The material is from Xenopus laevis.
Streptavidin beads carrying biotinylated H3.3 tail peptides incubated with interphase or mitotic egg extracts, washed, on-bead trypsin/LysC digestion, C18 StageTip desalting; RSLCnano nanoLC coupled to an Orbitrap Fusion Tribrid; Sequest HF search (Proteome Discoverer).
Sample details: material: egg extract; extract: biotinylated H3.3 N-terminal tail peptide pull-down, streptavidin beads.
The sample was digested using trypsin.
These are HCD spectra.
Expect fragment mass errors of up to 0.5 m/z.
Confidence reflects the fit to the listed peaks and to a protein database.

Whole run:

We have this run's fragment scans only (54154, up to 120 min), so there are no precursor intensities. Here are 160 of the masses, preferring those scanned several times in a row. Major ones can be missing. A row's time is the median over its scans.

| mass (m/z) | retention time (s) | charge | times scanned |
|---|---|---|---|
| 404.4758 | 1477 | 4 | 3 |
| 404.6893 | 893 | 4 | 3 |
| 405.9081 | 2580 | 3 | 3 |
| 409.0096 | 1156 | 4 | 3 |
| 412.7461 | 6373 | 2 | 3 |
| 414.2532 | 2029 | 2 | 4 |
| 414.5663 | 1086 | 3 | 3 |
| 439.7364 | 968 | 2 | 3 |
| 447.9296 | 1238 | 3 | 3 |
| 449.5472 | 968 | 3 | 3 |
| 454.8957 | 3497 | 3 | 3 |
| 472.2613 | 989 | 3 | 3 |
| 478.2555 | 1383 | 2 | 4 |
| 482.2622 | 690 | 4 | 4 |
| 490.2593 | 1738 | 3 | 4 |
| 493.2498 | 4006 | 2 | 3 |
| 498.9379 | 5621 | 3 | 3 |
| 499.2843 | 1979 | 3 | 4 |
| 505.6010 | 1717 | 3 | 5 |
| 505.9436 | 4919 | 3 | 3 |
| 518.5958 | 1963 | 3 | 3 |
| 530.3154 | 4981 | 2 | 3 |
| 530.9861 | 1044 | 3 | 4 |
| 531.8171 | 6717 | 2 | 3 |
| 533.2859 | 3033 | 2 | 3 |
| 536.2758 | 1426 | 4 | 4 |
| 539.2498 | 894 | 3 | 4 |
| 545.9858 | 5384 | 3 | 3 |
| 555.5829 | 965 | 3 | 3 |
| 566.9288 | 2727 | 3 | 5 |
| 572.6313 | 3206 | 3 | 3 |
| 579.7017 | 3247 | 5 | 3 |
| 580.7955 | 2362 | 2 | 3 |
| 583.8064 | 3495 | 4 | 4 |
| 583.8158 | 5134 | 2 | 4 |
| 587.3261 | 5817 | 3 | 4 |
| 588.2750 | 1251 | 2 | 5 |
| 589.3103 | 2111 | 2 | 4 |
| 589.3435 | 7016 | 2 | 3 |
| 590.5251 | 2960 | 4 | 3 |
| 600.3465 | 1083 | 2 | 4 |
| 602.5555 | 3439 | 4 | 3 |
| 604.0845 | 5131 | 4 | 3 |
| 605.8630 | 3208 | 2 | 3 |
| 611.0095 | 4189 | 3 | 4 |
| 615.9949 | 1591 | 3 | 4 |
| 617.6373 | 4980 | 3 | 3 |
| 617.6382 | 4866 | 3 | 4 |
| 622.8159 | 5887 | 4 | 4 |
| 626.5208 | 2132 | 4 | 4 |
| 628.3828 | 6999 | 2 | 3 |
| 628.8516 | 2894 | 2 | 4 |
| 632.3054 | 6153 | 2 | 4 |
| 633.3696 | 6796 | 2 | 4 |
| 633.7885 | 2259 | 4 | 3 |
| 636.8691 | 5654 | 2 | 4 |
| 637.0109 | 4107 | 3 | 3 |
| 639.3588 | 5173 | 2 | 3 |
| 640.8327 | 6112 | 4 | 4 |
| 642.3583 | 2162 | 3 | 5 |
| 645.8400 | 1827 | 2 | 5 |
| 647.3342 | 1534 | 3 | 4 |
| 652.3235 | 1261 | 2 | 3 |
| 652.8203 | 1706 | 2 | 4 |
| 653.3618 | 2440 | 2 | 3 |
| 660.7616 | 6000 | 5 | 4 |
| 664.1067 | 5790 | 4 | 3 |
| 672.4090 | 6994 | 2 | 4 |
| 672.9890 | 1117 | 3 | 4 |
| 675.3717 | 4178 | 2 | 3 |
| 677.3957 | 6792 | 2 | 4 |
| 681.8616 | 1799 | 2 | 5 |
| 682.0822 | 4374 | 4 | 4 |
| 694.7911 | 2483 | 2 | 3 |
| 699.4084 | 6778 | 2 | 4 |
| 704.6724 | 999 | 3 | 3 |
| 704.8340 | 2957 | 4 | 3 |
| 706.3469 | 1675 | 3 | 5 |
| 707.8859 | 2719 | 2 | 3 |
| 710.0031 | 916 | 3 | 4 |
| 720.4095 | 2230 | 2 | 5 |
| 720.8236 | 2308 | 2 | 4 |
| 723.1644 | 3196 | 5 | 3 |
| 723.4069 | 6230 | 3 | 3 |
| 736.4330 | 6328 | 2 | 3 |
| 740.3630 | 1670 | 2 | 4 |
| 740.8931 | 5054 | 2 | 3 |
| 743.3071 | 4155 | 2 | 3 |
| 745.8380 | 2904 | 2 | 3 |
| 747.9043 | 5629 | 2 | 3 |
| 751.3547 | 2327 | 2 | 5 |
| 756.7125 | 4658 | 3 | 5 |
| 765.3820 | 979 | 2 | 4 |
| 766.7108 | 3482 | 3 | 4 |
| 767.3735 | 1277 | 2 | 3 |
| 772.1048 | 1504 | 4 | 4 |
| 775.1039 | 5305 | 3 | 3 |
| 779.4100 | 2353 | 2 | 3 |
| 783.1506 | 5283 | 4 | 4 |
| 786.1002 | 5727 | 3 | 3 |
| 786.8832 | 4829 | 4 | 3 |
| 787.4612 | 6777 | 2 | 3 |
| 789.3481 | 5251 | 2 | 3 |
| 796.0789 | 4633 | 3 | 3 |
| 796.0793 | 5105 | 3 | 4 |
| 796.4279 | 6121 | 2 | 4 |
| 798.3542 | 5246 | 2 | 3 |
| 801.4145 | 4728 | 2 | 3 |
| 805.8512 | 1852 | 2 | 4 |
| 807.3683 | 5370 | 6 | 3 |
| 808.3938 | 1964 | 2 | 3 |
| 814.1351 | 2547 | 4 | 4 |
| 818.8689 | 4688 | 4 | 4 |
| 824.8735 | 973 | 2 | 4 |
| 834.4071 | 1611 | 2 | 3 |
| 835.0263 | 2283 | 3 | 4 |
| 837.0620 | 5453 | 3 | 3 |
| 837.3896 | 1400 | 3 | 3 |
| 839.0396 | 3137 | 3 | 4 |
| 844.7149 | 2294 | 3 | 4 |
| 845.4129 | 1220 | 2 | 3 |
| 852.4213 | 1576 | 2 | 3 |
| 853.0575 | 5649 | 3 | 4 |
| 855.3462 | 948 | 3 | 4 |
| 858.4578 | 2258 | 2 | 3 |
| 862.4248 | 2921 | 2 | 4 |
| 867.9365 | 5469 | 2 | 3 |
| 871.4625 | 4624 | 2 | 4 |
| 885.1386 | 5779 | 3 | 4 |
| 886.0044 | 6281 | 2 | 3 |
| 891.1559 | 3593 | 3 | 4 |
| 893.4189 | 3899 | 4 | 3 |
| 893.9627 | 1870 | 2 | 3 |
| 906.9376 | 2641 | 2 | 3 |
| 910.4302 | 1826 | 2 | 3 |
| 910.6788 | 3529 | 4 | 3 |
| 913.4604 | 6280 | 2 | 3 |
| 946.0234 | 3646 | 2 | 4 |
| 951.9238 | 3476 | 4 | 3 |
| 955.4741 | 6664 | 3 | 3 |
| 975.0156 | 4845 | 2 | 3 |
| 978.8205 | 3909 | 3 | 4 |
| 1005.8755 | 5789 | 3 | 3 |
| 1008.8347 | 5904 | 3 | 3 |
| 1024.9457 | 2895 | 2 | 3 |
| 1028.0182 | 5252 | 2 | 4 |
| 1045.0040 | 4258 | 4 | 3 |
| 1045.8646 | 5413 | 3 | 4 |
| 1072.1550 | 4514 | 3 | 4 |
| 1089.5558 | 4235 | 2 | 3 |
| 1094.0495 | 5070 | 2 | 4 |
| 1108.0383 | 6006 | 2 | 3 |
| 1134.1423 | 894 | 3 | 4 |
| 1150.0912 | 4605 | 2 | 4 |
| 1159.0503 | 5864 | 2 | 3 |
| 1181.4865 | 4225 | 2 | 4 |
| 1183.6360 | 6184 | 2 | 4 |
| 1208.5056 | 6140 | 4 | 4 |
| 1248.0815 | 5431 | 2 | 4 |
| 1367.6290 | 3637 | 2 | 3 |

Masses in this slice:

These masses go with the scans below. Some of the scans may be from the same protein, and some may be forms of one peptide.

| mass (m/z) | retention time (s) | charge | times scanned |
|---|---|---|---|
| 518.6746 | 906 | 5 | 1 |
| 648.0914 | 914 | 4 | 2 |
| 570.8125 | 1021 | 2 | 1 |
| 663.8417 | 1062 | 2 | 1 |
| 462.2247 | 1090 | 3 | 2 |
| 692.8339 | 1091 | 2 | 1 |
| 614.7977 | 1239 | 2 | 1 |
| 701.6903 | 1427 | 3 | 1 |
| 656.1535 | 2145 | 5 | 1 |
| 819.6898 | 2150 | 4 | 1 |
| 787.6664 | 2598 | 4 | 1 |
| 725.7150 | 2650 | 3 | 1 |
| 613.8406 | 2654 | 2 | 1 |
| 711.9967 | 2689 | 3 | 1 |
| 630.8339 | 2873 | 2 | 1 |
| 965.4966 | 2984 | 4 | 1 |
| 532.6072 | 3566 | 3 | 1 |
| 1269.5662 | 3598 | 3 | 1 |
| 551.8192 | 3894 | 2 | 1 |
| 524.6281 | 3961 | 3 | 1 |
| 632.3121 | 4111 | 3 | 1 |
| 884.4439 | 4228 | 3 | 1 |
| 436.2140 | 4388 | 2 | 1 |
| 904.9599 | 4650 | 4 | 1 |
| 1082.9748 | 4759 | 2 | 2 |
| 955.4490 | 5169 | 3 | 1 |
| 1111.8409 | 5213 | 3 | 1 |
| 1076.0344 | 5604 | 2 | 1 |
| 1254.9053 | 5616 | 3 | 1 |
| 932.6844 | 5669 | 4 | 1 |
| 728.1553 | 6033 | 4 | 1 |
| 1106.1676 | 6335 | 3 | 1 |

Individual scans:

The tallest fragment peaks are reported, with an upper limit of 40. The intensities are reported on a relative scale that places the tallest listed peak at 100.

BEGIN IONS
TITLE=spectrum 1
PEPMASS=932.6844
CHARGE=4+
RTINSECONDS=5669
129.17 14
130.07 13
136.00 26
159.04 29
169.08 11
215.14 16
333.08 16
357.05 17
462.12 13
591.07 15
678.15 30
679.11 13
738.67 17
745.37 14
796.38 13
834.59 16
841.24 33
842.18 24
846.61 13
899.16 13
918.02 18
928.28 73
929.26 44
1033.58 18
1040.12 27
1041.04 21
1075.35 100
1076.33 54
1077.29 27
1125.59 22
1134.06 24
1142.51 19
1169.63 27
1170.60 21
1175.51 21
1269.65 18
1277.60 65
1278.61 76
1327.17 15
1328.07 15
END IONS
Fragment assignments: 1075.35 y_9 | 928.28 y_8 | 1277.60 b_23++ | 1076.33 y_9 M+1 | 929.26 y_8 M+1 | 841.24 y_7 | 678.15 y_6 | 159.04 imm W | 1040.12 b_18++ | 1169.63 b_21++ | 136.00 imm Y | 1134.06 b_20++ | 357.05 b_3-H2O | 333.08 y_3 | 1327.17 b_24++ | 591.07 y_5 | 679.11 y_6 M+1 | 462.12 y_4
Best match: WSTLVEDYGKELREGSLDSTATDVFSYSEEGEK
Confidence: 90%
From: 26S proteasome non-ATPase regulatory subunit 12 (Psmd12, Q7ZTL2)

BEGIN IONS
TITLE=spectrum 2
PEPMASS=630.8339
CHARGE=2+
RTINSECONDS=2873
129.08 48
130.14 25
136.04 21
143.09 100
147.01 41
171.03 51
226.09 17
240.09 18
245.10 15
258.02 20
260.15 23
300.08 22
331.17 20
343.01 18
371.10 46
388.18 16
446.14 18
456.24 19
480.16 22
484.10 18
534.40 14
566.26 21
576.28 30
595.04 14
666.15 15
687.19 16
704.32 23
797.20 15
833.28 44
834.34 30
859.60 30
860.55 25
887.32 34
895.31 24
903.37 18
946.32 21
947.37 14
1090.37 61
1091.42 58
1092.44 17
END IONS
Fragment assignments: 143.09 a_2 | 1090.37 y_11 | 171.03 b_2 | 129.08 y_1-H2O | 833.28 y_8 | 147.01 y_1 | 576.28 y_6 | 834.34 y_8 M+1 | 704.32 y_7 | 260.15 y_2 | 946.32 y_9 | 331.17 y_3 | 388.18 y_4 | 687.19 y_7-NH3 | 947.37 y_9 M+1
Best match: AVGSLEQGMGALK
Confidence: 50%
Close rivals: AVGSIEQGMGALK, 50%
From: YTH domain-containing family protein (ythdf2.L, Q6DCK2)

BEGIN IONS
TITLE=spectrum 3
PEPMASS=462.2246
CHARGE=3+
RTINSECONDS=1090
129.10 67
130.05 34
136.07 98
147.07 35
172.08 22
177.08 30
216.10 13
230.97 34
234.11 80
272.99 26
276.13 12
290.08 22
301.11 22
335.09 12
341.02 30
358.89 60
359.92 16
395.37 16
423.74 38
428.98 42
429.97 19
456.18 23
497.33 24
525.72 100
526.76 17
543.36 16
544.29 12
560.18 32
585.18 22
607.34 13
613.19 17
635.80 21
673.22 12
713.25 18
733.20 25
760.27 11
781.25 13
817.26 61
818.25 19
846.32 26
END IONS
Fragment assignments: 525.72 y_9++ | 136.07 imm Y | 234.11 y_2 | 129.10 y_1-H2O | 423.74 y_7++ | 147.07 y_1 | 846.32 y_7 | 733.20 y_6 | 497.33 y_8++ | 456.18 prec-H2O+++ | 172.08 b_2 | 635.80 y_11++ | 216.10 y_2-H2O | 607.34 y_10++ | 335.09 b_3
Best match: NGYGFINRNDSK
Confidence: 99%
From: Y-box-binding protein 2-B (ybx2-b, P45441)

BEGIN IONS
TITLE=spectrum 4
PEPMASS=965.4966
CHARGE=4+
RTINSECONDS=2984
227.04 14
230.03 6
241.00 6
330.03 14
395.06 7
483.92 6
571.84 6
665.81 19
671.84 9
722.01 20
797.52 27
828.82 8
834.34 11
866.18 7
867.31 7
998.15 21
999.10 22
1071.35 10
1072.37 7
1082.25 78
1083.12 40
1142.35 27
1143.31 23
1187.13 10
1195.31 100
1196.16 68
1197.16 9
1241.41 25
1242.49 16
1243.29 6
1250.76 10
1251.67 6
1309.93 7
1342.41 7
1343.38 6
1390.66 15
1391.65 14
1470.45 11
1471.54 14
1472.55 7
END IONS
Fragment assignments: 1195.31 y_21++ | 1082.25 y_19++ | 1142.35 b_10 | 1241.41 b_11 | 1143.31 b_10 M+1 | 998.15 y_17++ | 722.01 y_19+++ | 665.81 y_17+++ | 1242.49 b_11 M+1 | 1390.66 y_12 | 1391.65 y_12 M+1 | 330.03 b_3 | 1470.45 b_13 | 1071.35 b_9 | 671.84 b_12++ | 828.82 y_14++ | 1072.37 b_9 M+1 | 1342.41 b_12 | 1309.93 y_23++ | 1343.38 b_12 M+1 | 230.03 b_4++ | 241.00 b_2-H2O | 571.84 b_10++ | 483.92 y_8++
Best match: [Acetyl]-SEAEPRETEAVTQPEPAPEIHKPDIVPPRNQINK
Confidence: 90%
From: Y-box-binding protein 2-B (ybx2-b, P45441)

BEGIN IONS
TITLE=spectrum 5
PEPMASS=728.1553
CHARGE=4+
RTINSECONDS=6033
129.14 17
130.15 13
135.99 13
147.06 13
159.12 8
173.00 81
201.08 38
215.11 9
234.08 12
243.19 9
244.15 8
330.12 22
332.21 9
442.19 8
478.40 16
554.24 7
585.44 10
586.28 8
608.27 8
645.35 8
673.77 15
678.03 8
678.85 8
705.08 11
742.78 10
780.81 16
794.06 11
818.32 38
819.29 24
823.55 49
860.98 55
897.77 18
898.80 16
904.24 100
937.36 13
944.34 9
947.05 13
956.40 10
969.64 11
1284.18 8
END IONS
Fragment assignments: 904.24 y_23+++ | 173.00 a_2 | 860.98 y_22+++ | 823.55 y_21+++ | 201.08 b_2 | 818.32 y_7 | 819.29 y_7 M+1 | 330.12 b_3 | 129.14 y_1-H2O | 147.06 y_1 | 135.99 imm Y | 937.36 y_8-H2O or b_8-NH3 | 705.08 y_18+++ | 585.44 y_10++ | 332.21 y_3 | 608.27 y_5 | 554.24 b_5-H2O
Best match: SLELELLRLEKETADITHPLYLGQK
Confidence: 99%
From: HAUS augmin like complex subunit 2 L homeolog (haus2.L, Q6INL9)

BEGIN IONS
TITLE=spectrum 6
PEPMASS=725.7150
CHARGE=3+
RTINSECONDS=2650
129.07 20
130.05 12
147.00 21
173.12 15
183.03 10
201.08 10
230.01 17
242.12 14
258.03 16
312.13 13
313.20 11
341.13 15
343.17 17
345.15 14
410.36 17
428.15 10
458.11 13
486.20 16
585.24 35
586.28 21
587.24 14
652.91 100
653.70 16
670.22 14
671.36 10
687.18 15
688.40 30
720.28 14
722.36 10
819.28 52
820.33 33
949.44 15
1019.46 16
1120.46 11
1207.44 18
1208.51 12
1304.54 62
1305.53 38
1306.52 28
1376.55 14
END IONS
Fragment assignments: 652.91 y_12++ | 1304.54 y_12 | 819.28 y_7 | 1305.53 y_12 M+1 | 585.24 y_5 | 820.33 y_7 M+1 | 688.40 y_13++ | 147.00 y_1 | 129.07 y_1-H2O | 1207.44 y_11 | 410.36 y_7++ | 258.03 y_2-H2O | 1019.46 y_9 | 687.18 b_6 | 458.11 b_4 | 1208.51 y_11 M+1 | 1120.46 y_10 | 183.03 b_2-H2O | 201.08 b_2 | 722.36 y_6
Best match: ISEQTQLAPSTAEPHPVLEK
Confidence: 99%
From: YTH domain-containing family protein (ythdf2.L, Q6DCK2)

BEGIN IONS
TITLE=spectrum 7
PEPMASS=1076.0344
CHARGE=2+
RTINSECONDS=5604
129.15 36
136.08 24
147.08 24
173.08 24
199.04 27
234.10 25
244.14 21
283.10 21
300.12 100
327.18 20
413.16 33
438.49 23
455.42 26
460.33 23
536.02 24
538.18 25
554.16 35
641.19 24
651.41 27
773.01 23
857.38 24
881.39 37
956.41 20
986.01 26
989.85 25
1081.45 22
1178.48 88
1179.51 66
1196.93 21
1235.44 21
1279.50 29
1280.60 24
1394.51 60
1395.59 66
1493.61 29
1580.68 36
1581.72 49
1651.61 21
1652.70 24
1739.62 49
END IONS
Fragment assignments: 300.12 b_3 | 1178.48 y_10 | 1179.51 y_10 M+1 | 1394.51 y_12 | 881.39 y_7 | 1580.68 y_14 | 554.16 b_6-NH3 | 413.16 b_4 | 1493.61 y_13 | 1279.50 y_11 | 651.41 y_5 | 538.18 y_4 | 1280.60 y_11 M+1 | 147.08 y_1 | 1652.70 y_15 M+1 | 641.19 b_7-NH3 | 1081.45 y_9 | 1651.61 y_15 | 283.10 b_3-NH3 | 956.41 b_10-NH3
Best match: NGQLSASVDTPAETELFLMK
Confidence: 99%
From: Fascin (FSCN1, Q6AZJ6)

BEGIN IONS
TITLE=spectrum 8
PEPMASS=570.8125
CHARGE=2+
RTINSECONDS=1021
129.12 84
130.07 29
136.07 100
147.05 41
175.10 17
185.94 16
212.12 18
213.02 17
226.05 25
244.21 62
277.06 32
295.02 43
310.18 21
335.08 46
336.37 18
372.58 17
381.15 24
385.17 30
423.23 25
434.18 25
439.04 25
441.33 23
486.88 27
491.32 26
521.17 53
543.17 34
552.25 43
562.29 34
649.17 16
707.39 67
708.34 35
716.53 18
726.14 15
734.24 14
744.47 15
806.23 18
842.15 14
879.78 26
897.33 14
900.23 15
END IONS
Fragment assignments: 129.12 y_1-H2O | 707.39 y_6 | 244.21 y_2 | 335.08 b_3 | 147.05 y_1 | 708.34 y_6 M+1 | 226.05 y_2-H2O | 434.18 b_4 | 381.15 y_3 | 897.33 b_8
Best match: YGNVNIVHPK
Confidence: 99%
From: Phosphoserine aminotransferase (XELAEV_18006921mg, A0A974I477)

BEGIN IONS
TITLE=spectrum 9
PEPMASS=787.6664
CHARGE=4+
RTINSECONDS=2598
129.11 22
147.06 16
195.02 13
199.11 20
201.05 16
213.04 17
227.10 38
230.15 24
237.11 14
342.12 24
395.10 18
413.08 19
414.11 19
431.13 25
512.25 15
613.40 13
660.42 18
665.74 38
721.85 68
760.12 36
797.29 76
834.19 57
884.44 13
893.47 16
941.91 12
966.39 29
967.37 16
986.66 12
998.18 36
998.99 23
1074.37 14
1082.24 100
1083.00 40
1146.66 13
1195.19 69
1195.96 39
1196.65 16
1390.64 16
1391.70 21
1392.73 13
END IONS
Against scan 4, this peptide measures about 711.32 Da lighter. Recurring here: scan 4's y_12, y_17++, y_17+++, y_19+++ and y_21++. Shifted by that mass: scan 4's b_10 to 431.13 (b_4 here).
Fragment assignments: 1082.24 y_19++ or b_10 | 797.29 y_21+++ | 1195.19 y_21++ | 721.85 y_19+++ | 665.74 y_17+++ | 760.12 y_13++ | 998.18 y_17++ | 966.39 y_8 | 431.13 b_4 | 342.12 b_3-H2O | 129.11 y_1-H2O | 413.08 b_4-H2O | 213.04 b_2-H2O | 1390.64 y_12 | 147.06 y_1 | 512.25 b_5-H2O | 1146.66 y_20++
Best match: ETEAVTQPEPAPEIHKPDIVPPRNQINK
Confidence: 90%
From: Y-box-binding protein 2-B (ybx2-b, P45441)

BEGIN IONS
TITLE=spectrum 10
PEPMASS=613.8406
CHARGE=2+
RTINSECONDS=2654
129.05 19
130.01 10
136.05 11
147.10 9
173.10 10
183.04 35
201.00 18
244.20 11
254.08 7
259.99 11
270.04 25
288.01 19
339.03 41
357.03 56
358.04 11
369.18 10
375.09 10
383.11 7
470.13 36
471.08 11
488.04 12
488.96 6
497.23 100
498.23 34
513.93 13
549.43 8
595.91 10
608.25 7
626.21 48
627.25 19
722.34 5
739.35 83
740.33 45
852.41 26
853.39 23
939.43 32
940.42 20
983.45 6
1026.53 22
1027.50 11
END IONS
Fragment assignments: 497.23 y_4 | 739.35 y_6 | 357.03 b_4-H2O | 626.21 y_5 | 740.33 y_6 M+1 | 470.13 b_5-H2O or y_8++ | 183.04 b_2-H2O | 498.23 y_4 M+1 | 939.43 y_8 | 852.41 y_7 | 270.04 b_3-H2O | 1026.53 y_9 | 940.42 y_8 M+1 | 627.25 y_5 M+1 | 129.05 y_1-H2O | 288.01 b_3 | 201.00 b_2 | 513.93 y_9++ | 488.04 b_5 | 358.04 b_4-H2O M+1 | 244.20 y_2 | 259.99 a_3 | 1027.50 y_9 M+1 | 375.09 b_4 | 173.10 a_2 | 147.10 y_1 | 549.43 y_10++ | 383.11 y_3-NH3 | 608.25 y_5-H2O | 983.45 b_9 | 722.34 y_6-NH3
Best match: [Acetyl]-SASSLLEPRPK
Confidence: 99%
From: YTH domain-containing family protein (ythdf2.L, Q6DCK2)

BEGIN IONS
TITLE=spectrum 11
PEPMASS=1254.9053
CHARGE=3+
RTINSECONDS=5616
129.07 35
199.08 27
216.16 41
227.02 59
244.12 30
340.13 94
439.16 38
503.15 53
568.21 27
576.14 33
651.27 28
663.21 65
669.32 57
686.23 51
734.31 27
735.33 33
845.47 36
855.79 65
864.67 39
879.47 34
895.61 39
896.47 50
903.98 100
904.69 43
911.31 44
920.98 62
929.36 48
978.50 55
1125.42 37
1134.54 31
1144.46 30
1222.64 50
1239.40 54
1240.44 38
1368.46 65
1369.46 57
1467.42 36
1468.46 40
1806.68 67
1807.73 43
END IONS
Fragment assignments: 903.98 y_16++ | 1806.68 y_16 | 1368.46 y_12 | 855.79 b_17-H2O++ or y_15++ | 663.21 y_6 | 978.50 y_9 | 1239.40 y_11 | 686.23 b_7 | 896.47 b_9 | 929.36 b_18++ | 1807.73 y_16 M+1 | 1468.46 y_13 M+1 | 864.67 b_17++ | 1125.42 y_10 | 1467.42 y_13 | 576.14 y_5 | 244.12 b_5++ | 199.08 b_2-NH3 | 734.31 y_7
Best match: QSVDGKAPLASGEEEDDEVPELVENFDEASKNESV
Confidence: 99%
From: Transcription factor BTF3 (XELAEV_18008152mg, A0A974E2H6)

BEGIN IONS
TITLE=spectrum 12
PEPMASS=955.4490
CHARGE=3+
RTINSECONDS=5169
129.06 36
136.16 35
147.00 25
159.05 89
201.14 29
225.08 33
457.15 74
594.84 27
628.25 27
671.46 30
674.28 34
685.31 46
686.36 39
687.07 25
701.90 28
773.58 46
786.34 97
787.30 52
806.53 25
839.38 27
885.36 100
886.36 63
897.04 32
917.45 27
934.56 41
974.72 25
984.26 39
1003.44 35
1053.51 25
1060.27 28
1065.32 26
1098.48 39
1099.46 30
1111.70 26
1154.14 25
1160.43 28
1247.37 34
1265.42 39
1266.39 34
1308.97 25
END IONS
Fragment assignments: 885.36 y_9 | 786.34 y_8 | 159.05 imm W | 457.15 y_4 | 886.36 y_9 M+1 | 787.30 y_8 M+1 | 685.31 y_7 | 984.26 y_10 | 1098.48 y_11 | 1265.42 b_12 | 129.06 y_1-H2O | 136.16 imm Y | 1266.39 b_12 M+1 | 1247.37 b_12-H2O | 225.08 b_2 | 1099.46 y_11 M+1 | 628.25 y_6 | 1065.32 b_10 | 147.00 y_1
Best match: SHEYGSTTSDSLWDSLNVVTGGNPNVK
Confidence: 90%
From: Leucyl-cystinyl aminopeptidase (lnpep.L, Q5U5D5)

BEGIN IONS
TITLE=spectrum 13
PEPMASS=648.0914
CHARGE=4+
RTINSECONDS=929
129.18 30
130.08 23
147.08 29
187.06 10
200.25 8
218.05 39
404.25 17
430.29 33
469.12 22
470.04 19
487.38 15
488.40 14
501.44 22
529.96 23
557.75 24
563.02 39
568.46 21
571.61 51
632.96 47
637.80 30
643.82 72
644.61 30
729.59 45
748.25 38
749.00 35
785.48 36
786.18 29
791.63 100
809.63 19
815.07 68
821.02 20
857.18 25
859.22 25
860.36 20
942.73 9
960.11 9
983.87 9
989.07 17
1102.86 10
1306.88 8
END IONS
Fragment assignments: 791.63 b_21+++ | 643.82 prec-H2O++++ | 632.96 y_7 | 729.59 b_19+++ | 218.05 y_2 | 430.29 y_9++ | 147.08 y_1 | 857.18 b_14-H2O++ or y_17-NH3++ | 859.22 y_9 | 557.75 b_8++ | 501.44 b_12+++ | 469.12 b_11+++ | 404.25 y_4 | 960.11 y_10 | 200.25 y_2-H2O
Best match: FRRPFRPRPPPPQTPEGGDGEAK
Confidence: 99%
From: Y-box-binding protein 2-B (ybx2-b, P45441)

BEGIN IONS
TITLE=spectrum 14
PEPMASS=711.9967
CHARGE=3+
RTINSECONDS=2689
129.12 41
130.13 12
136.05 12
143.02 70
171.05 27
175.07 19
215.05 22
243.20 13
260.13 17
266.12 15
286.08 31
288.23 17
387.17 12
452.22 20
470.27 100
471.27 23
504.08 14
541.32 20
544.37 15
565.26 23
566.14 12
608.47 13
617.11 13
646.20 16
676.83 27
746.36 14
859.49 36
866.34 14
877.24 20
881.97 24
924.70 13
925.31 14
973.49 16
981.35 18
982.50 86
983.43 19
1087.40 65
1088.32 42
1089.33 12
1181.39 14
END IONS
Fragment assignments: 982.50 y_16++ | 143.02 a_2 | 1087.40 y_9 | 1088.32 y_9 M+1 | 859.49 y_14++ | 286.08 b_3 | 171.05 b_2 | 676.83 y_11++ | 175.07 y_1 | 973.49 y_8-NH3 or y_16-H2O++ | 925.31 y_15++ | 746.36 y_6 | 504.08 b_5 or y_4 | 617.11 y_5 or y_15+++ | 608.47 y_10++ | 136.05 imm Y
Best match: AVDMSYDHKPEDELELSR
Confidence: 99%
From: Protein phosphatase 1G (ppm1g.S, Q7ZYR7)

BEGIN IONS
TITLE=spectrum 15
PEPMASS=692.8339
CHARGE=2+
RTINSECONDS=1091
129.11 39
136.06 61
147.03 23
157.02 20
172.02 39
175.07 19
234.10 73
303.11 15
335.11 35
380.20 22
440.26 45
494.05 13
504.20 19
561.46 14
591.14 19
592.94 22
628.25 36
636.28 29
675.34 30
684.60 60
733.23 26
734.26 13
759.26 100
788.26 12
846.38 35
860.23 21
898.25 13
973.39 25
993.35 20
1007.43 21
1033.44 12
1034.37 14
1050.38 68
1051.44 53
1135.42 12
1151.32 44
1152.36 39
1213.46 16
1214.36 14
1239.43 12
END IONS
Same neutral mass as scan 3, in a different charge state and at about the same time. Shared peaks include that scan's b_2, b_3, y_1, y_2, y_6, y_7 and y_11++.
Fragment assignments: 234.10 y_2 | 1050.38 y_9 | 136.06 imm Y | 684.60 prec-NH3++ | 1051.44 y_9 M+1 | 1151.32 b_10 | 172.02 b_2 | 1152.36 b_10 M+1 | 129.11 y_1-H2O | 846.38 y_7 | 335.11 b_3 | 636.28 y_11++ | 733.23 y_6 | 147.03 y_1 | 993.35 y_8 | 1213.46 y_10 | 1214.36 y_10 M+1 | 734.26 y_6 M+1 | 1033.44 y_9-NH3
Best match: NGYGFINRNDSK
Confidence: 99%
From: Y-box-binding protein 2-B (ybx2-b, P45441)

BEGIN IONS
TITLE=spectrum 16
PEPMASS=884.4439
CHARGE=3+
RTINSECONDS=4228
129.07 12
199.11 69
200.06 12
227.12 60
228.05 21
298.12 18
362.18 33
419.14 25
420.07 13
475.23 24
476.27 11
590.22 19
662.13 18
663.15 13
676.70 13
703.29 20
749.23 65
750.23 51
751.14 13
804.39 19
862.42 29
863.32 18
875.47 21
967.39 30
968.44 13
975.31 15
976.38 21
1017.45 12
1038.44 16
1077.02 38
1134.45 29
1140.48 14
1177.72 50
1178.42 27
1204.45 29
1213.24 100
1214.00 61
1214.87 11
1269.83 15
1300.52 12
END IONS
Fragment assignments: 1213.24 y_24++ | 199.11 a_2 | 227.12 b_2 | 1177.72 y_23++ | 1077.02 y_21++ | 362.18 y_4 | 967.39 y_9 | 1134.45 y_22++ | 475.23 y_5 | 703.29 y_7 | 804.39 y_8 | 590.22 y_6 | 298.12 b_3 | 1038.44 y_10 | 1269.83 y_25++ | 975.31 b_19++ | 968.44 y_9 M+1 | 676.70 y_13++ | 1300.52 b_13 | 129.07 y_1-H2O
Best match: LLASDGSLRDQSGPDTAYTLDISAGK
Confidence: 99%
From: Fascin (FSCN1, Q6AZJ6)

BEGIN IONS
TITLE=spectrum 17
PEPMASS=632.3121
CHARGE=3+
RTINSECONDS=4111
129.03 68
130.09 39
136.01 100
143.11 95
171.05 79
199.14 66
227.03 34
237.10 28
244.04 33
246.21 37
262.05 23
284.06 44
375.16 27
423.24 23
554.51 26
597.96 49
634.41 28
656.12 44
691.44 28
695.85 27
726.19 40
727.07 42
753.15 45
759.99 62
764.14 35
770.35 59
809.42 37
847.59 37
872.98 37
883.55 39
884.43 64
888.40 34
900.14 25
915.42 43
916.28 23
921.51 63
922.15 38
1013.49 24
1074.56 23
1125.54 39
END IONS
Fragment assignments: no ion series assigned
Best match: unassigned

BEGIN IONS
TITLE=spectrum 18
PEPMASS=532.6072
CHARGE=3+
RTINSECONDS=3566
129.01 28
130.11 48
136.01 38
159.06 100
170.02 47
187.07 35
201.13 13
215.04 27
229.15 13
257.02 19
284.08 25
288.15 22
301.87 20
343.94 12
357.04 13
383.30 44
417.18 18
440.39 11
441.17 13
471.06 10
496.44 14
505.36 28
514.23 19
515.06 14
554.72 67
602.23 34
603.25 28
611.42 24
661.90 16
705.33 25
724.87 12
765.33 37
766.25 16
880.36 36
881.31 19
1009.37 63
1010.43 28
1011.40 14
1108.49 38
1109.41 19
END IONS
Fragment assignments: 159.06 imm W | 554.72 y_9++ | 1009.37 y_8 | 383.30 y_6++ | 1108.49 y_9 | 136.01 imm Y | 765.33 y_6 | 880.36 y_7 | 602.23 y_5 | 505.36 y_8++ | 1010.43 y_8 M+1 | 705.33 y_12++ | 611.42 y_10++ | 288.15 y_2 | 301.87 y_5++ | 881.31 y_7 M+1 | 257.02 b_2-NH3 | 1109.41 y_9 M+1 | 417.18 y_3 | 661.90 y_11++ | 766.25 y_6 M+1 | 441.17 y_7++ | 357.04 b_3-H2O
Best match: WSTLVEDYGKELR
Confidence: 99%
From: 26S proteasome non-ATPase regulatory subunit 12 (Psmd12, Q7ZTL2)

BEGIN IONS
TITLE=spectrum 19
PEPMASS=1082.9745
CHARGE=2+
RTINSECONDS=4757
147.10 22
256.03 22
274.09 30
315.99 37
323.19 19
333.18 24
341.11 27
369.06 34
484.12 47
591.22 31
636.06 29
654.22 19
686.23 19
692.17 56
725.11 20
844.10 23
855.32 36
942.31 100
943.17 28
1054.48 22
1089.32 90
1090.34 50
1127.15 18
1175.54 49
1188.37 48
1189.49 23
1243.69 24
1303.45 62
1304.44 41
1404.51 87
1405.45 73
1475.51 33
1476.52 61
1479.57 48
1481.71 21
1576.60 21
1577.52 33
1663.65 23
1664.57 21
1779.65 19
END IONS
Fragment assignments: 942.31 y_8 | 1089.32 y_9 | 1404.51 y_12 | 1405.45 y_12 M+1 | 1303.45 y_11 | 692.17 y_6 | 1090.34 y_9 M+1 | 1188.37 y_10 | 484.12 b_5-H2O | 1304.44 y_11 M+1 | 855.32 y_7 | 369.06 b_4-H2O | 1475.51 y_13 | 591.22 y_5 | 274.09 b_3 | 943.17 y_8 M+1 | 333.18 y_3 | 1663.65 y_15 | 1189.49 y_10 M+1 | 256.03 b_3-H2O | 147.10 y_1 | 1664.57 y_15 M+1 | 1576.60 y_14
Best match: EGSLDSTATDVFSYTEEGEK
Confidence: 99%
From: a variant or close relative of 26S proteasome non-ATPase regulatory subunit 12 (Psmd12, Q7ZTL2)

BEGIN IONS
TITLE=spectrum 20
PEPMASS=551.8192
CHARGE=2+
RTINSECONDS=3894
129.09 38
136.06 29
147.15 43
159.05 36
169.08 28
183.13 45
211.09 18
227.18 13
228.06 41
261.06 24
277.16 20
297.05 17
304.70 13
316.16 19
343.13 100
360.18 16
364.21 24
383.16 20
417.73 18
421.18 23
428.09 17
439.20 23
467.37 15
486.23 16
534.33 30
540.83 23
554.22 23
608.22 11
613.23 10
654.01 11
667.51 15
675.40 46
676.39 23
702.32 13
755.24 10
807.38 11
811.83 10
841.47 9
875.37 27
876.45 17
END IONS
Fragment assignments: 343.13 y_3-NH3 | 675.40 y_6 | 147.15 y_1 | 228.06 b_2 | 129.09 y_1-H2O | 875.37 y_8 | 261.06 y_2 | 676.39 y_6 M+1 | 211.09 b_2-NH3 | 428.09 b_4 | 876.45 y_8 M+1 | 297.05 b_3-H2O | 360.18 y_3 | 613.23 b_6-NH3
Best match: LNSLMALVNK
Confidence: 99%
From: a variant or close relative of 26S proteasome non-ATPase regulatory subunit 12 (Psmd12, Q7ZTL2)

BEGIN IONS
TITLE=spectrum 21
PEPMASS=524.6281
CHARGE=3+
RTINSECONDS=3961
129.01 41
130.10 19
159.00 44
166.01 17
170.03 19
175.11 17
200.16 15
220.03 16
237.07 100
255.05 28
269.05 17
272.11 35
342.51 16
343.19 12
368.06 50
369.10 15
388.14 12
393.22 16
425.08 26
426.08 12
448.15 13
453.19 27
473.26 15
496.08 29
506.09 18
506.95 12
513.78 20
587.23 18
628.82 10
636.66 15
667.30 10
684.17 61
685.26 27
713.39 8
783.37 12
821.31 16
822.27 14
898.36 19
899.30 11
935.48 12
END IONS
Fragment assignments: 237.07 y_4++ | 684.17 y_6 | 159.00 imm W | 272.11 a_2 | 685.26 y_6 M+1 | 425.08 y_11+++ | 513.78 y_9++ | 898.36 y_8 | 587.23 y_5 | 175.11 y_1 | 342.51 y_6++ | 636.66 y_11++ | 473.26 y_4 | 783.37 y_7 | 899.30 y_8 M+1
Best match: WLFVKDVPNGQLR
Confidence: 99%
From: YTH domain-containing family protein (ythdf2.L, Q6DCK2)

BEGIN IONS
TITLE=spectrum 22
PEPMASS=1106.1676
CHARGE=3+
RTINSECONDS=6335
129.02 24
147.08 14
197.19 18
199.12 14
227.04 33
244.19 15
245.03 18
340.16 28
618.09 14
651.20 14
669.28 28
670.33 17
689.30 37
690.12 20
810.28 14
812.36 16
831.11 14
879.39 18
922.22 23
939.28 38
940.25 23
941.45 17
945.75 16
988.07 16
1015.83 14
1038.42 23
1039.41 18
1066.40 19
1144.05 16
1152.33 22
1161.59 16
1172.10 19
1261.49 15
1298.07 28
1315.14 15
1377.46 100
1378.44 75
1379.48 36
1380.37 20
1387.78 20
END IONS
Fragment assignments: 1377.46 y_12 | 1378.44 y_12 M+1 | 939.28 y_8 | 689.30 y_12++ | 669.28 b_7 | 129.02 y_1-H2O | 940.25 y_8 M+1 | 1038.42 y_9 | 879.39 b_9 | 1039.41 y_9 M+1 | 810.28 y_7 | 651.20 b_7-H2O | 199.12 b_2 | 147.08 y_1
Best match: [Gln->pyro-Glu]-QSVDGKAPLASGEEEDDEVPELVENFDEASK
Confidence: 90%
From: Transcription factor BTF3 (XELAEV_18008152mg, A0A974E2H6)

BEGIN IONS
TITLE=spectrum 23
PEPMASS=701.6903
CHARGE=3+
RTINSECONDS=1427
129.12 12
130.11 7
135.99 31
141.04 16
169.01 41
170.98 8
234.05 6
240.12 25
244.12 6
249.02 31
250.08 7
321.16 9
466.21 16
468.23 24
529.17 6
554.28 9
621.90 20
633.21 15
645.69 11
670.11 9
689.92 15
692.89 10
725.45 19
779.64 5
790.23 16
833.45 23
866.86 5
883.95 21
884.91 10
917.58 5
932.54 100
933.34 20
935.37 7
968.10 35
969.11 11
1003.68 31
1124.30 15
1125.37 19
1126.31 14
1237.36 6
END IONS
Fragment assignments: 932.54 y_18++ | 169.01 b_2 | 968.10 y_19++ | 1003.68 y_20++ | 240.12 b_3 | 468.23 y_8++ | 833.45 y_16++ | 883.95 y_17++ | 621.90 y_18+++ | 725.45 y_14++ | 466.21 y_4 | 141.04 a_2 | 790.23 y_15++ | 689.92 y_13++ | 633.21 y_12++ | 645.69 y_19+++ | 554.28 y_10++ | 935.37 y_8 | 234.05 y_4++ | 917.58 y_8-H2O
Best match: PAAPTSEALASGDGQQRPPPR
Confidence: 99%
From: Y-box-binding protein 2-B (ybx2-b, P45441)

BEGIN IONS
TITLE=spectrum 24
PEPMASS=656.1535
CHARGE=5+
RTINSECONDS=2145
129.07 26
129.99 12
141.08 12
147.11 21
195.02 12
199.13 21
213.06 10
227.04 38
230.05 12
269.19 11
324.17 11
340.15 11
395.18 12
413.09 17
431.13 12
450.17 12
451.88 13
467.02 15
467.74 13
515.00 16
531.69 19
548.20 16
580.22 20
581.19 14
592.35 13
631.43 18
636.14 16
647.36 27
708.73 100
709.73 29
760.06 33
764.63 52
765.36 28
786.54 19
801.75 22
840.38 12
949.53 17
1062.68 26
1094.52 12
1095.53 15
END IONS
Fragment assignments: 708.73 y_18+++ | 764.63 y_20+++ | 760.06 y_13++ | 129.07 y_1-H2O | 147.11 y_1 | 631.43 b_6 | 949.53 y_16++ or y_25+++ | 413.09 b_4-H2O | 431.13 b_4 | 1094.52 y_9 | 213.06 b_2-H2O
Best match: ETEAVTQPEPAPEIHKPDIVPPRNQINKK as its M+1 isotope
Confidence: 40%
Close rivals: ETEAVTQPEPAPEIHKPDIVPPRN[Deamidated]QINKK, 30%; ETEAVTQPEPAPEIHKPDIVPPRNQIN[Deamidated]KK, 15%
From: Y-box-binding protein 2-B (ybx2-b, P45441)

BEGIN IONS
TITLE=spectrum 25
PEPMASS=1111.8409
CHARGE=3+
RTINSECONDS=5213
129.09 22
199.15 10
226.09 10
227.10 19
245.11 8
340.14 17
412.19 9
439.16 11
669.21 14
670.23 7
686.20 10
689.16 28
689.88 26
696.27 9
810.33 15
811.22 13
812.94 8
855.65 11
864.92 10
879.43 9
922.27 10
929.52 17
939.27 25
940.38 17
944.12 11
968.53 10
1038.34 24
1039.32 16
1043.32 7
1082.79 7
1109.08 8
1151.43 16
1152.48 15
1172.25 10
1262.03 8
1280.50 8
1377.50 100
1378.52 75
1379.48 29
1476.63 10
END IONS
Against scan 22, the neutral mass is about 17.02 Da heavier. The peaks in common include scan 22's y_7, y_8, y_9, y_12 and y_12++. Shifted by that mass: scan 22's b_7 to 686.20.
Fragment assignments: 1377.50 y_12 | 1378.52 y_12 M+1 | 689.16 y_12++ | 939.27 y_8 | 1038.34 y_9 | 129.09 y_1-H2O | 940.38 y_8 M+1 | 929.52 b_18++ | 1151.43 y_10 | 1039.32 y_9 M+1 | 810.33 y_7 | 1152.48 y_10 M+1 | 669.21 b_7-NH3 | 864.92 b_17++ | 686.20 b_7 | 922.27 y_8-NH3 | 1476.63 y_13 | 879.43 b_9-NH3 | 696.27 y_6 | 1280.50 y_11 | 670.23 b_7-NH3 M+1 | 1082.79 b_21-H2O++
Best match: QSVDGKAPLASGEEEDDEVPELVENFDEASK
Confidence: 90%
From: Transcription factor BTF3 (XELAEV_18008152mg, A0A974E2H6)

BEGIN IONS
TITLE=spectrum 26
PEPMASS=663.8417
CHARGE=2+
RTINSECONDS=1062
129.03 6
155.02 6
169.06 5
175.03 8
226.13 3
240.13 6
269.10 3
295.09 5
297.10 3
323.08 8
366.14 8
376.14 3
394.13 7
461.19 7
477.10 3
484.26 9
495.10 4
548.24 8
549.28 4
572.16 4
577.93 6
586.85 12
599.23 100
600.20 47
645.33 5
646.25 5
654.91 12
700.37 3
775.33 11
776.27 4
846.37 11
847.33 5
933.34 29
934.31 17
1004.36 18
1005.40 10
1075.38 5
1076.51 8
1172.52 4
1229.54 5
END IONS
Fragment assignments: 933.34 y_10 | 1004.36 y_11 | 934.31 y_10 M+1 | 586.85 y_13++ | 654.91 prec-H2O++ | 846.37 y_9 | 775.33 y_8 | 1005.40 y_11 M+1 | 366.14 a_5 | 175.03 y_1 | 323.08 b_4 | 394.13 b_5 | 461.19 y_5 | 155.02 b_2 | 1075.38 y_12 | 847.33 y_9 M+1 | 295.09 a_4 | 1229.54 y_14 | 776.27 y_8 M+1 | 1172.52 y_13 | 376.14 b_5-H2O
Best match: PGPAASATNVAASGR
Confidence: 99%
From: Protein transport protein Sec61 subunit beta (sec61b.L, Q8AVT7)

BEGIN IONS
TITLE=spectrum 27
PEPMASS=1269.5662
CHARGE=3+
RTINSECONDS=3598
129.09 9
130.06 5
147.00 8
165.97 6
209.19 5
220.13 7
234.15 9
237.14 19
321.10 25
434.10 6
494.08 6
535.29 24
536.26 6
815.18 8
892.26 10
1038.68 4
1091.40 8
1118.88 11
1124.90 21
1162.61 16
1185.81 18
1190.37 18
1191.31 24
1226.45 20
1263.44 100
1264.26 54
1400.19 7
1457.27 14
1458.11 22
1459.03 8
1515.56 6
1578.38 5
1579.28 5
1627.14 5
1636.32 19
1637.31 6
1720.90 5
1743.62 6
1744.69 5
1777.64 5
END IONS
Fragment assignments: 535.29 b_6 | 1124.90 b_21-H2O++ | 1226.45 y_11 or y_23++ | 1190.37 b_22++ | 1162.61 y_22++ | 1457.27 y_27++ | 892.26 b_9 | 129.09 b_2 or y_1-H2O | 147.00 y_1 | 536.26 b_6 M+1 | 1578.38 y_29++
Best match: GAHTAPDLEADFQQQHQASCMLAAGERCVYAGGEDK as its M+2 isotope
Confidence: 60%
From: NK2 homeobox 3 S homeolog (nkx2-3.S, Q91623), if the peptide is right

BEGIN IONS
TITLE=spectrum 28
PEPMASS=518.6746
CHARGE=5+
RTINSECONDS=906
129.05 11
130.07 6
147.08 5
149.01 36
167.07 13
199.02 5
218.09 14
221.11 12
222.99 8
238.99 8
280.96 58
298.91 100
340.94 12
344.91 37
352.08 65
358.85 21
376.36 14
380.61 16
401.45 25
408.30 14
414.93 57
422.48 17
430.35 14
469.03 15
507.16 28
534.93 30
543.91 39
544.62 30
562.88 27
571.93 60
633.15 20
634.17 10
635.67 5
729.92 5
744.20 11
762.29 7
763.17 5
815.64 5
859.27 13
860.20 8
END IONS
The same neutral mass as scan 13, at another charge and at about the same time. The peaks in common include scan 13's b_11+++, y_1, y_2, y_7, y_9 and y_9++.
Fragment assignments: 544.62 y_11++ | 633.15 y_7 | 469.03 b_11+++ | 430.35 y_9++ | 218.09 y_2 | 859.27 y_9 | 129.05 y_1-H2O | 744.20 y_8-H2O | 634.17 y_7 M+1 | 860.20 y_9 M+1 | 762.29 y_8 | 147.08 y_1 | 815.64 b_13++ | 763.17 y_8 M+1 | 729.92 y_15-H2O++
Best match: FRRPFRPRPPPPQTPEGGDGEAK
Confidence: 90%
From: Y-box-binding protein 2-B (ybx2-b, P45441)

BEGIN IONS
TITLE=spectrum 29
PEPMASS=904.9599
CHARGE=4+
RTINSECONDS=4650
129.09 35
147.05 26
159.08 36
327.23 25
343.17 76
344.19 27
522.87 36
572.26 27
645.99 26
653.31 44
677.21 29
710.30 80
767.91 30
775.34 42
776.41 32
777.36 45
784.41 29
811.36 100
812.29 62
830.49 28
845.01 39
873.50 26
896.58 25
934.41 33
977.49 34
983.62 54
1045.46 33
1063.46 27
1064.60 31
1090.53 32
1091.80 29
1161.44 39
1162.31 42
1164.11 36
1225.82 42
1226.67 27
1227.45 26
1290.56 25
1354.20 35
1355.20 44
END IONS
Fragment assignments: 811.36 y_9 | 710.30 y_8 | 343.17 y_3 | 812.29 y_9 M+1 | 983.62 y_21++ | 653.31 y_7 | 775.34 b_7 | 1225.82 b_23++ | 1161.44 b_22++ or b_11 | 1164.11 y_24++ | 1354.20 b_26++ | 129.09 y_1-H2O | 934.41 y_20++ | 1045.46 b_10-NH3 | 1090.53 y_23++ | 572.26 b_11-H2O++ | 147.05 y_1 | 645.99 b_12++ | 327.23 y_7++ | 1290.56 b_12
Best match: FLRSVGDGETVEFDVVEGEKGAEAANVTGPGGVPVK
Confidence: 90%
From: Y-box-binding protein 2-B (ybx2-b, P45441) (or a close relative)

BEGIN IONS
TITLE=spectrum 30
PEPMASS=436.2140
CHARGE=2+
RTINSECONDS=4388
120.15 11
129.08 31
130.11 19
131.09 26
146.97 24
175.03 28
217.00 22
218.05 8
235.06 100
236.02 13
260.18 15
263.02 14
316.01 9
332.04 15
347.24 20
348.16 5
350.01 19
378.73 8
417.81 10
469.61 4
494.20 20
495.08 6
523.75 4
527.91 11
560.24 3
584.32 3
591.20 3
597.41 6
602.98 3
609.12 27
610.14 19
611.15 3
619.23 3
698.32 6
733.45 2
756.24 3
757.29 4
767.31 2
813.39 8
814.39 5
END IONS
Fragment assignments: 235.06 a_2 | 129.08 y_1-H2O | 609.12 y_5 | 146.97 y_1 | 494.20 y_4 | 347.24 y_3 | 350.01 a_3 | 260.18 y_2 | 263.02 b_2 | 120.15 imm F | 378.73 y_6++ | 495.08 y_4 M+1 | 756.24 y_6 | 591.20 y_5-H2O
Best match: DFDFSLK
Confidence: 99%
From: YTH domain-containing family protein (ythdf2.L, Q6DCK2)

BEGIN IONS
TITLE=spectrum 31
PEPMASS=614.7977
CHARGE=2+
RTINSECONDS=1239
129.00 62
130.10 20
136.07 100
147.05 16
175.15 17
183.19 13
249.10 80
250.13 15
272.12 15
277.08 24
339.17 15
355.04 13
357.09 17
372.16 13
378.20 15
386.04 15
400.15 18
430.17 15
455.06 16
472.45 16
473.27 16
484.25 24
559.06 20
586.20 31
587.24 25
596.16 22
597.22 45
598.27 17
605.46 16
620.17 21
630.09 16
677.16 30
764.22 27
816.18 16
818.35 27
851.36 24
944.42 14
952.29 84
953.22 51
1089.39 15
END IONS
Fragment assignments: 952.29 y_10 | 249.10 a_2 | 129.00 y_1-H2O | 953.22 y_10 M+1 | 677.16 y_7 | 764.22 y_8 | 277.08 b_2 | 851.36 y_9 | 620.17 y_6 | 147.05 y_1 | 339.17 y_7++ | 378.20 b_3
Best match: YLTSSGPSGTMK
Confidence: 99%
From: Fascin (FSCN1, Q6AZJ6)

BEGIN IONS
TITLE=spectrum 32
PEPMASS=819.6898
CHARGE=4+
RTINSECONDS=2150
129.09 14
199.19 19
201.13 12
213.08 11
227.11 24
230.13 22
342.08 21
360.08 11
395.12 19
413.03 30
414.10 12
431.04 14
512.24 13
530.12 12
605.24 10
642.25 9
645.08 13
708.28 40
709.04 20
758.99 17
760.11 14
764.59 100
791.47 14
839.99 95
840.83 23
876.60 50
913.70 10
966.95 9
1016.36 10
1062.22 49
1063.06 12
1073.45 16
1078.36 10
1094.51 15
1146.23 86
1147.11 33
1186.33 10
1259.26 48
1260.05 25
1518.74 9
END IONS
Compared with scan 9, the neutral mass is about 128.09 Da heavier. The peaks in common include scan 9's b_4. Shifted by that mass, divided by the ion's charge: scan 9's y_8 to 1094.51 (y_9 here), y_12 to 1518.74 (y_13 here), y_17++ to 1062.22 (y_18++ here), y_17+++ to 708.28 (y_18+++ here), y_19+++ to 764.59 (y_20+++ here).
Fragment assignments: 764.59 y_20+++ | 839.99 y_22+++ | 1146.23 y_20++ | 1062.22 y_18++ | 1259.26 y_22++ | 708.28 y_18+++ | 413.03 b_4-H2O | 342.08 b_3-H2O | 1094.51 y_9 | 431.04 b_4 | 129.09 y_1-H2O | 512.24 b_5-H2O | 530.12 b_5 | 414.10 b_4-H2O M+1 | 360.08 b_3 | 213.08 b_2-H2O | 1518.74 y_13
Best match: ETEAVTQPEPAPEIHKPDIVPPRNQINKK
Confidence: 90%
From: Y-box-binding protein 2-B (ybx2-b, P45441)

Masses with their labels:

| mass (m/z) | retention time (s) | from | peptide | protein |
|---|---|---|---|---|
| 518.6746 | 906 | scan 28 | FRRPFRPRPPPPQTPEGGDGEAK | ybx2-b |
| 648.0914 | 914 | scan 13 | FRRPFRPRPPPPQTPEGGDGEAK | ybx2-b |
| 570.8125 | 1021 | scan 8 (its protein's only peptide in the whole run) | YGNVNIVHPK | Phosphoserine aminotransferase (A0A974I477) (rests on one peptide) |
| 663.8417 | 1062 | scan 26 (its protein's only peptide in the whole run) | PGPAASATNVAASGR | sec61b.L (rests on one peptide) |
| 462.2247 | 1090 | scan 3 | NGYGFINRNDSK | ybx2-b |
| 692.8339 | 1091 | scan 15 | NGYGFINRNDSK | ybx2-b |
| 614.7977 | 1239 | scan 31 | YLTSSGPSGTMK | FSCN1 |
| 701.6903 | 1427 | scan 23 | PAAPTSEALASGDGQQRPPPR | ybx2-b |
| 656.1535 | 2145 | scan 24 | ETEAVTQPEPAPEIHKPDIVPPRNQINKK as its M+1 isotope (uncertain) | ybx2-b |
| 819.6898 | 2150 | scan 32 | ETEAVTQPEPAPEIHKPDIVPPRNQINKK | ybx2-b |
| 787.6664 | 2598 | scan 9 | ETEAVTQPEPAPEIHKPDIVPPRNQINK | ybx2-b |
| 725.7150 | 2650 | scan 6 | ISEQTQLAPSTAEPHPVLEK | ythdf2.L |
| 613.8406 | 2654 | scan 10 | [Acetyl]-SASSLLEPRPK | ythdf2.L |
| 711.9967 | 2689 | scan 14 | AVDMSYDHKPEDELELSR | ppm1g.S |
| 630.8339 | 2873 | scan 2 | AVGSLEQGMGALK (I or L uncertain) | ythdf2.L |
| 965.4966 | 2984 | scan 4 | [Acetyl]-SEAEPRETEAVTQPEPAPEIHKPDIVPPRNQINK | ybx2-b |
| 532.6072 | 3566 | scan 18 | WSTLVEDYGKELR | Psmd12 |
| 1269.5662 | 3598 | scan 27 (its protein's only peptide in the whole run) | GAHTAPDLEADFQQQHQASCMLAAGERCVYAGGEDK as its M+2 isotope (uncertain) | nkx2-3.S, if the peptide is right (rests on one peptide) |
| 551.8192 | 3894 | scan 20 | LNSLMALVNK | a variant or close relative of Psmd12 |
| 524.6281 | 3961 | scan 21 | WLFVKDVPNGQLR | ythdf2.L |
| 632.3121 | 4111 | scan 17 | unknown | - |
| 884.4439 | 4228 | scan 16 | LLASDGSLRDQSGPDTAYTLDISAGK | FSCN1 |
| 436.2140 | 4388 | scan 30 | DFDFSLK | ythdf2.L |
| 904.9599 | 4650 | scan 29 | FLRSVGDGETVEFDVVEGEKGAEAANVTGPGGVPVK | ybx2-b (or a close relative) |
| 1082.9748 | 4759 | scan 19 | EGSLDSTATDVFSYTEEGEK | a variant or close relative of Psmd12 |
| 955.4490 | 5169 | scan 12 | SHEYGSTTSDSLWDSLNVVTGGNPNVK | lnpep.L |
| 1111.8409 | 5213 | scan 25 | QSVDGKAPLASGEEEDDEVPELVENFDEASK | Transcription factor BTF3 (A0A974E2H6) |
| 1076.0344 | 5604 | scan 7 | NGQLSASVDTPAETELFLMK | FSCN1 |
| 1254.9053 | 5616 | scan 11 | QSVDGKAPLASGEEEDDEVPELVENFDEASKNESV | Transcription factor BTF3 (A0A974E2H6) |
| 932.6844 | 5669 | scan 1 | WSTLVEDYGKELREGSLDSTATDVFSYSEEGEK | Psmd12 |
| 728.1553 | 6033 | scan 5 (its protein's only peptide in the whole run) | SLELELLRLEKETADITHPLYLGQK | haus2.L (rests on one peptide) |
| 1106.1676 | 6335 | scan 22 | [Gln->pyro-Glu]-QSVDGKAPLASGEEEDDEVPELVENFDEASK | Transcription factor BTF3 (A0A974E2H6) |

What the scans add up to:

- Scans 1, 18, 19 and 20: 4 peptides of 26S proteasome non-ATPase regulatory subunit 12 (Psmd12, Q7ZTL2) or of its close relatives.
- Scans 2, 6, 10, 21 and 30: 5 peptides of YTH domain-containing family protein (ythdf2.L, Q6DCK2). These scans cover residues 2-12, 176-188, 289-308, 319-325 and 416-428 of its 493 residues.
- Scans 3, 4, 9, 13, 15, 23, 24, 28, 29 and 32: 7 peptides of Y-box-binding protein 2-B (ybx2-b, P45441). These scans cover residues 2-36, 53-64, 82-117, 207-227 and 233-255 of its 324 residues. 1 of the peptides could also come from a close relative.
- Scans 7, 16 and 31: 3 peptides of Fascin (FSCN1, Q6AZJ6). These scans cover residues 204-229, 239-250 and 369-388 of its 502 residues.
- Scans 11, 22 and 25: 2 peptides of Transcription factor BTF3 (XELAEV_18008152mg, A0A974E2H6). These scans cover residues 205-239 of its 239 residues.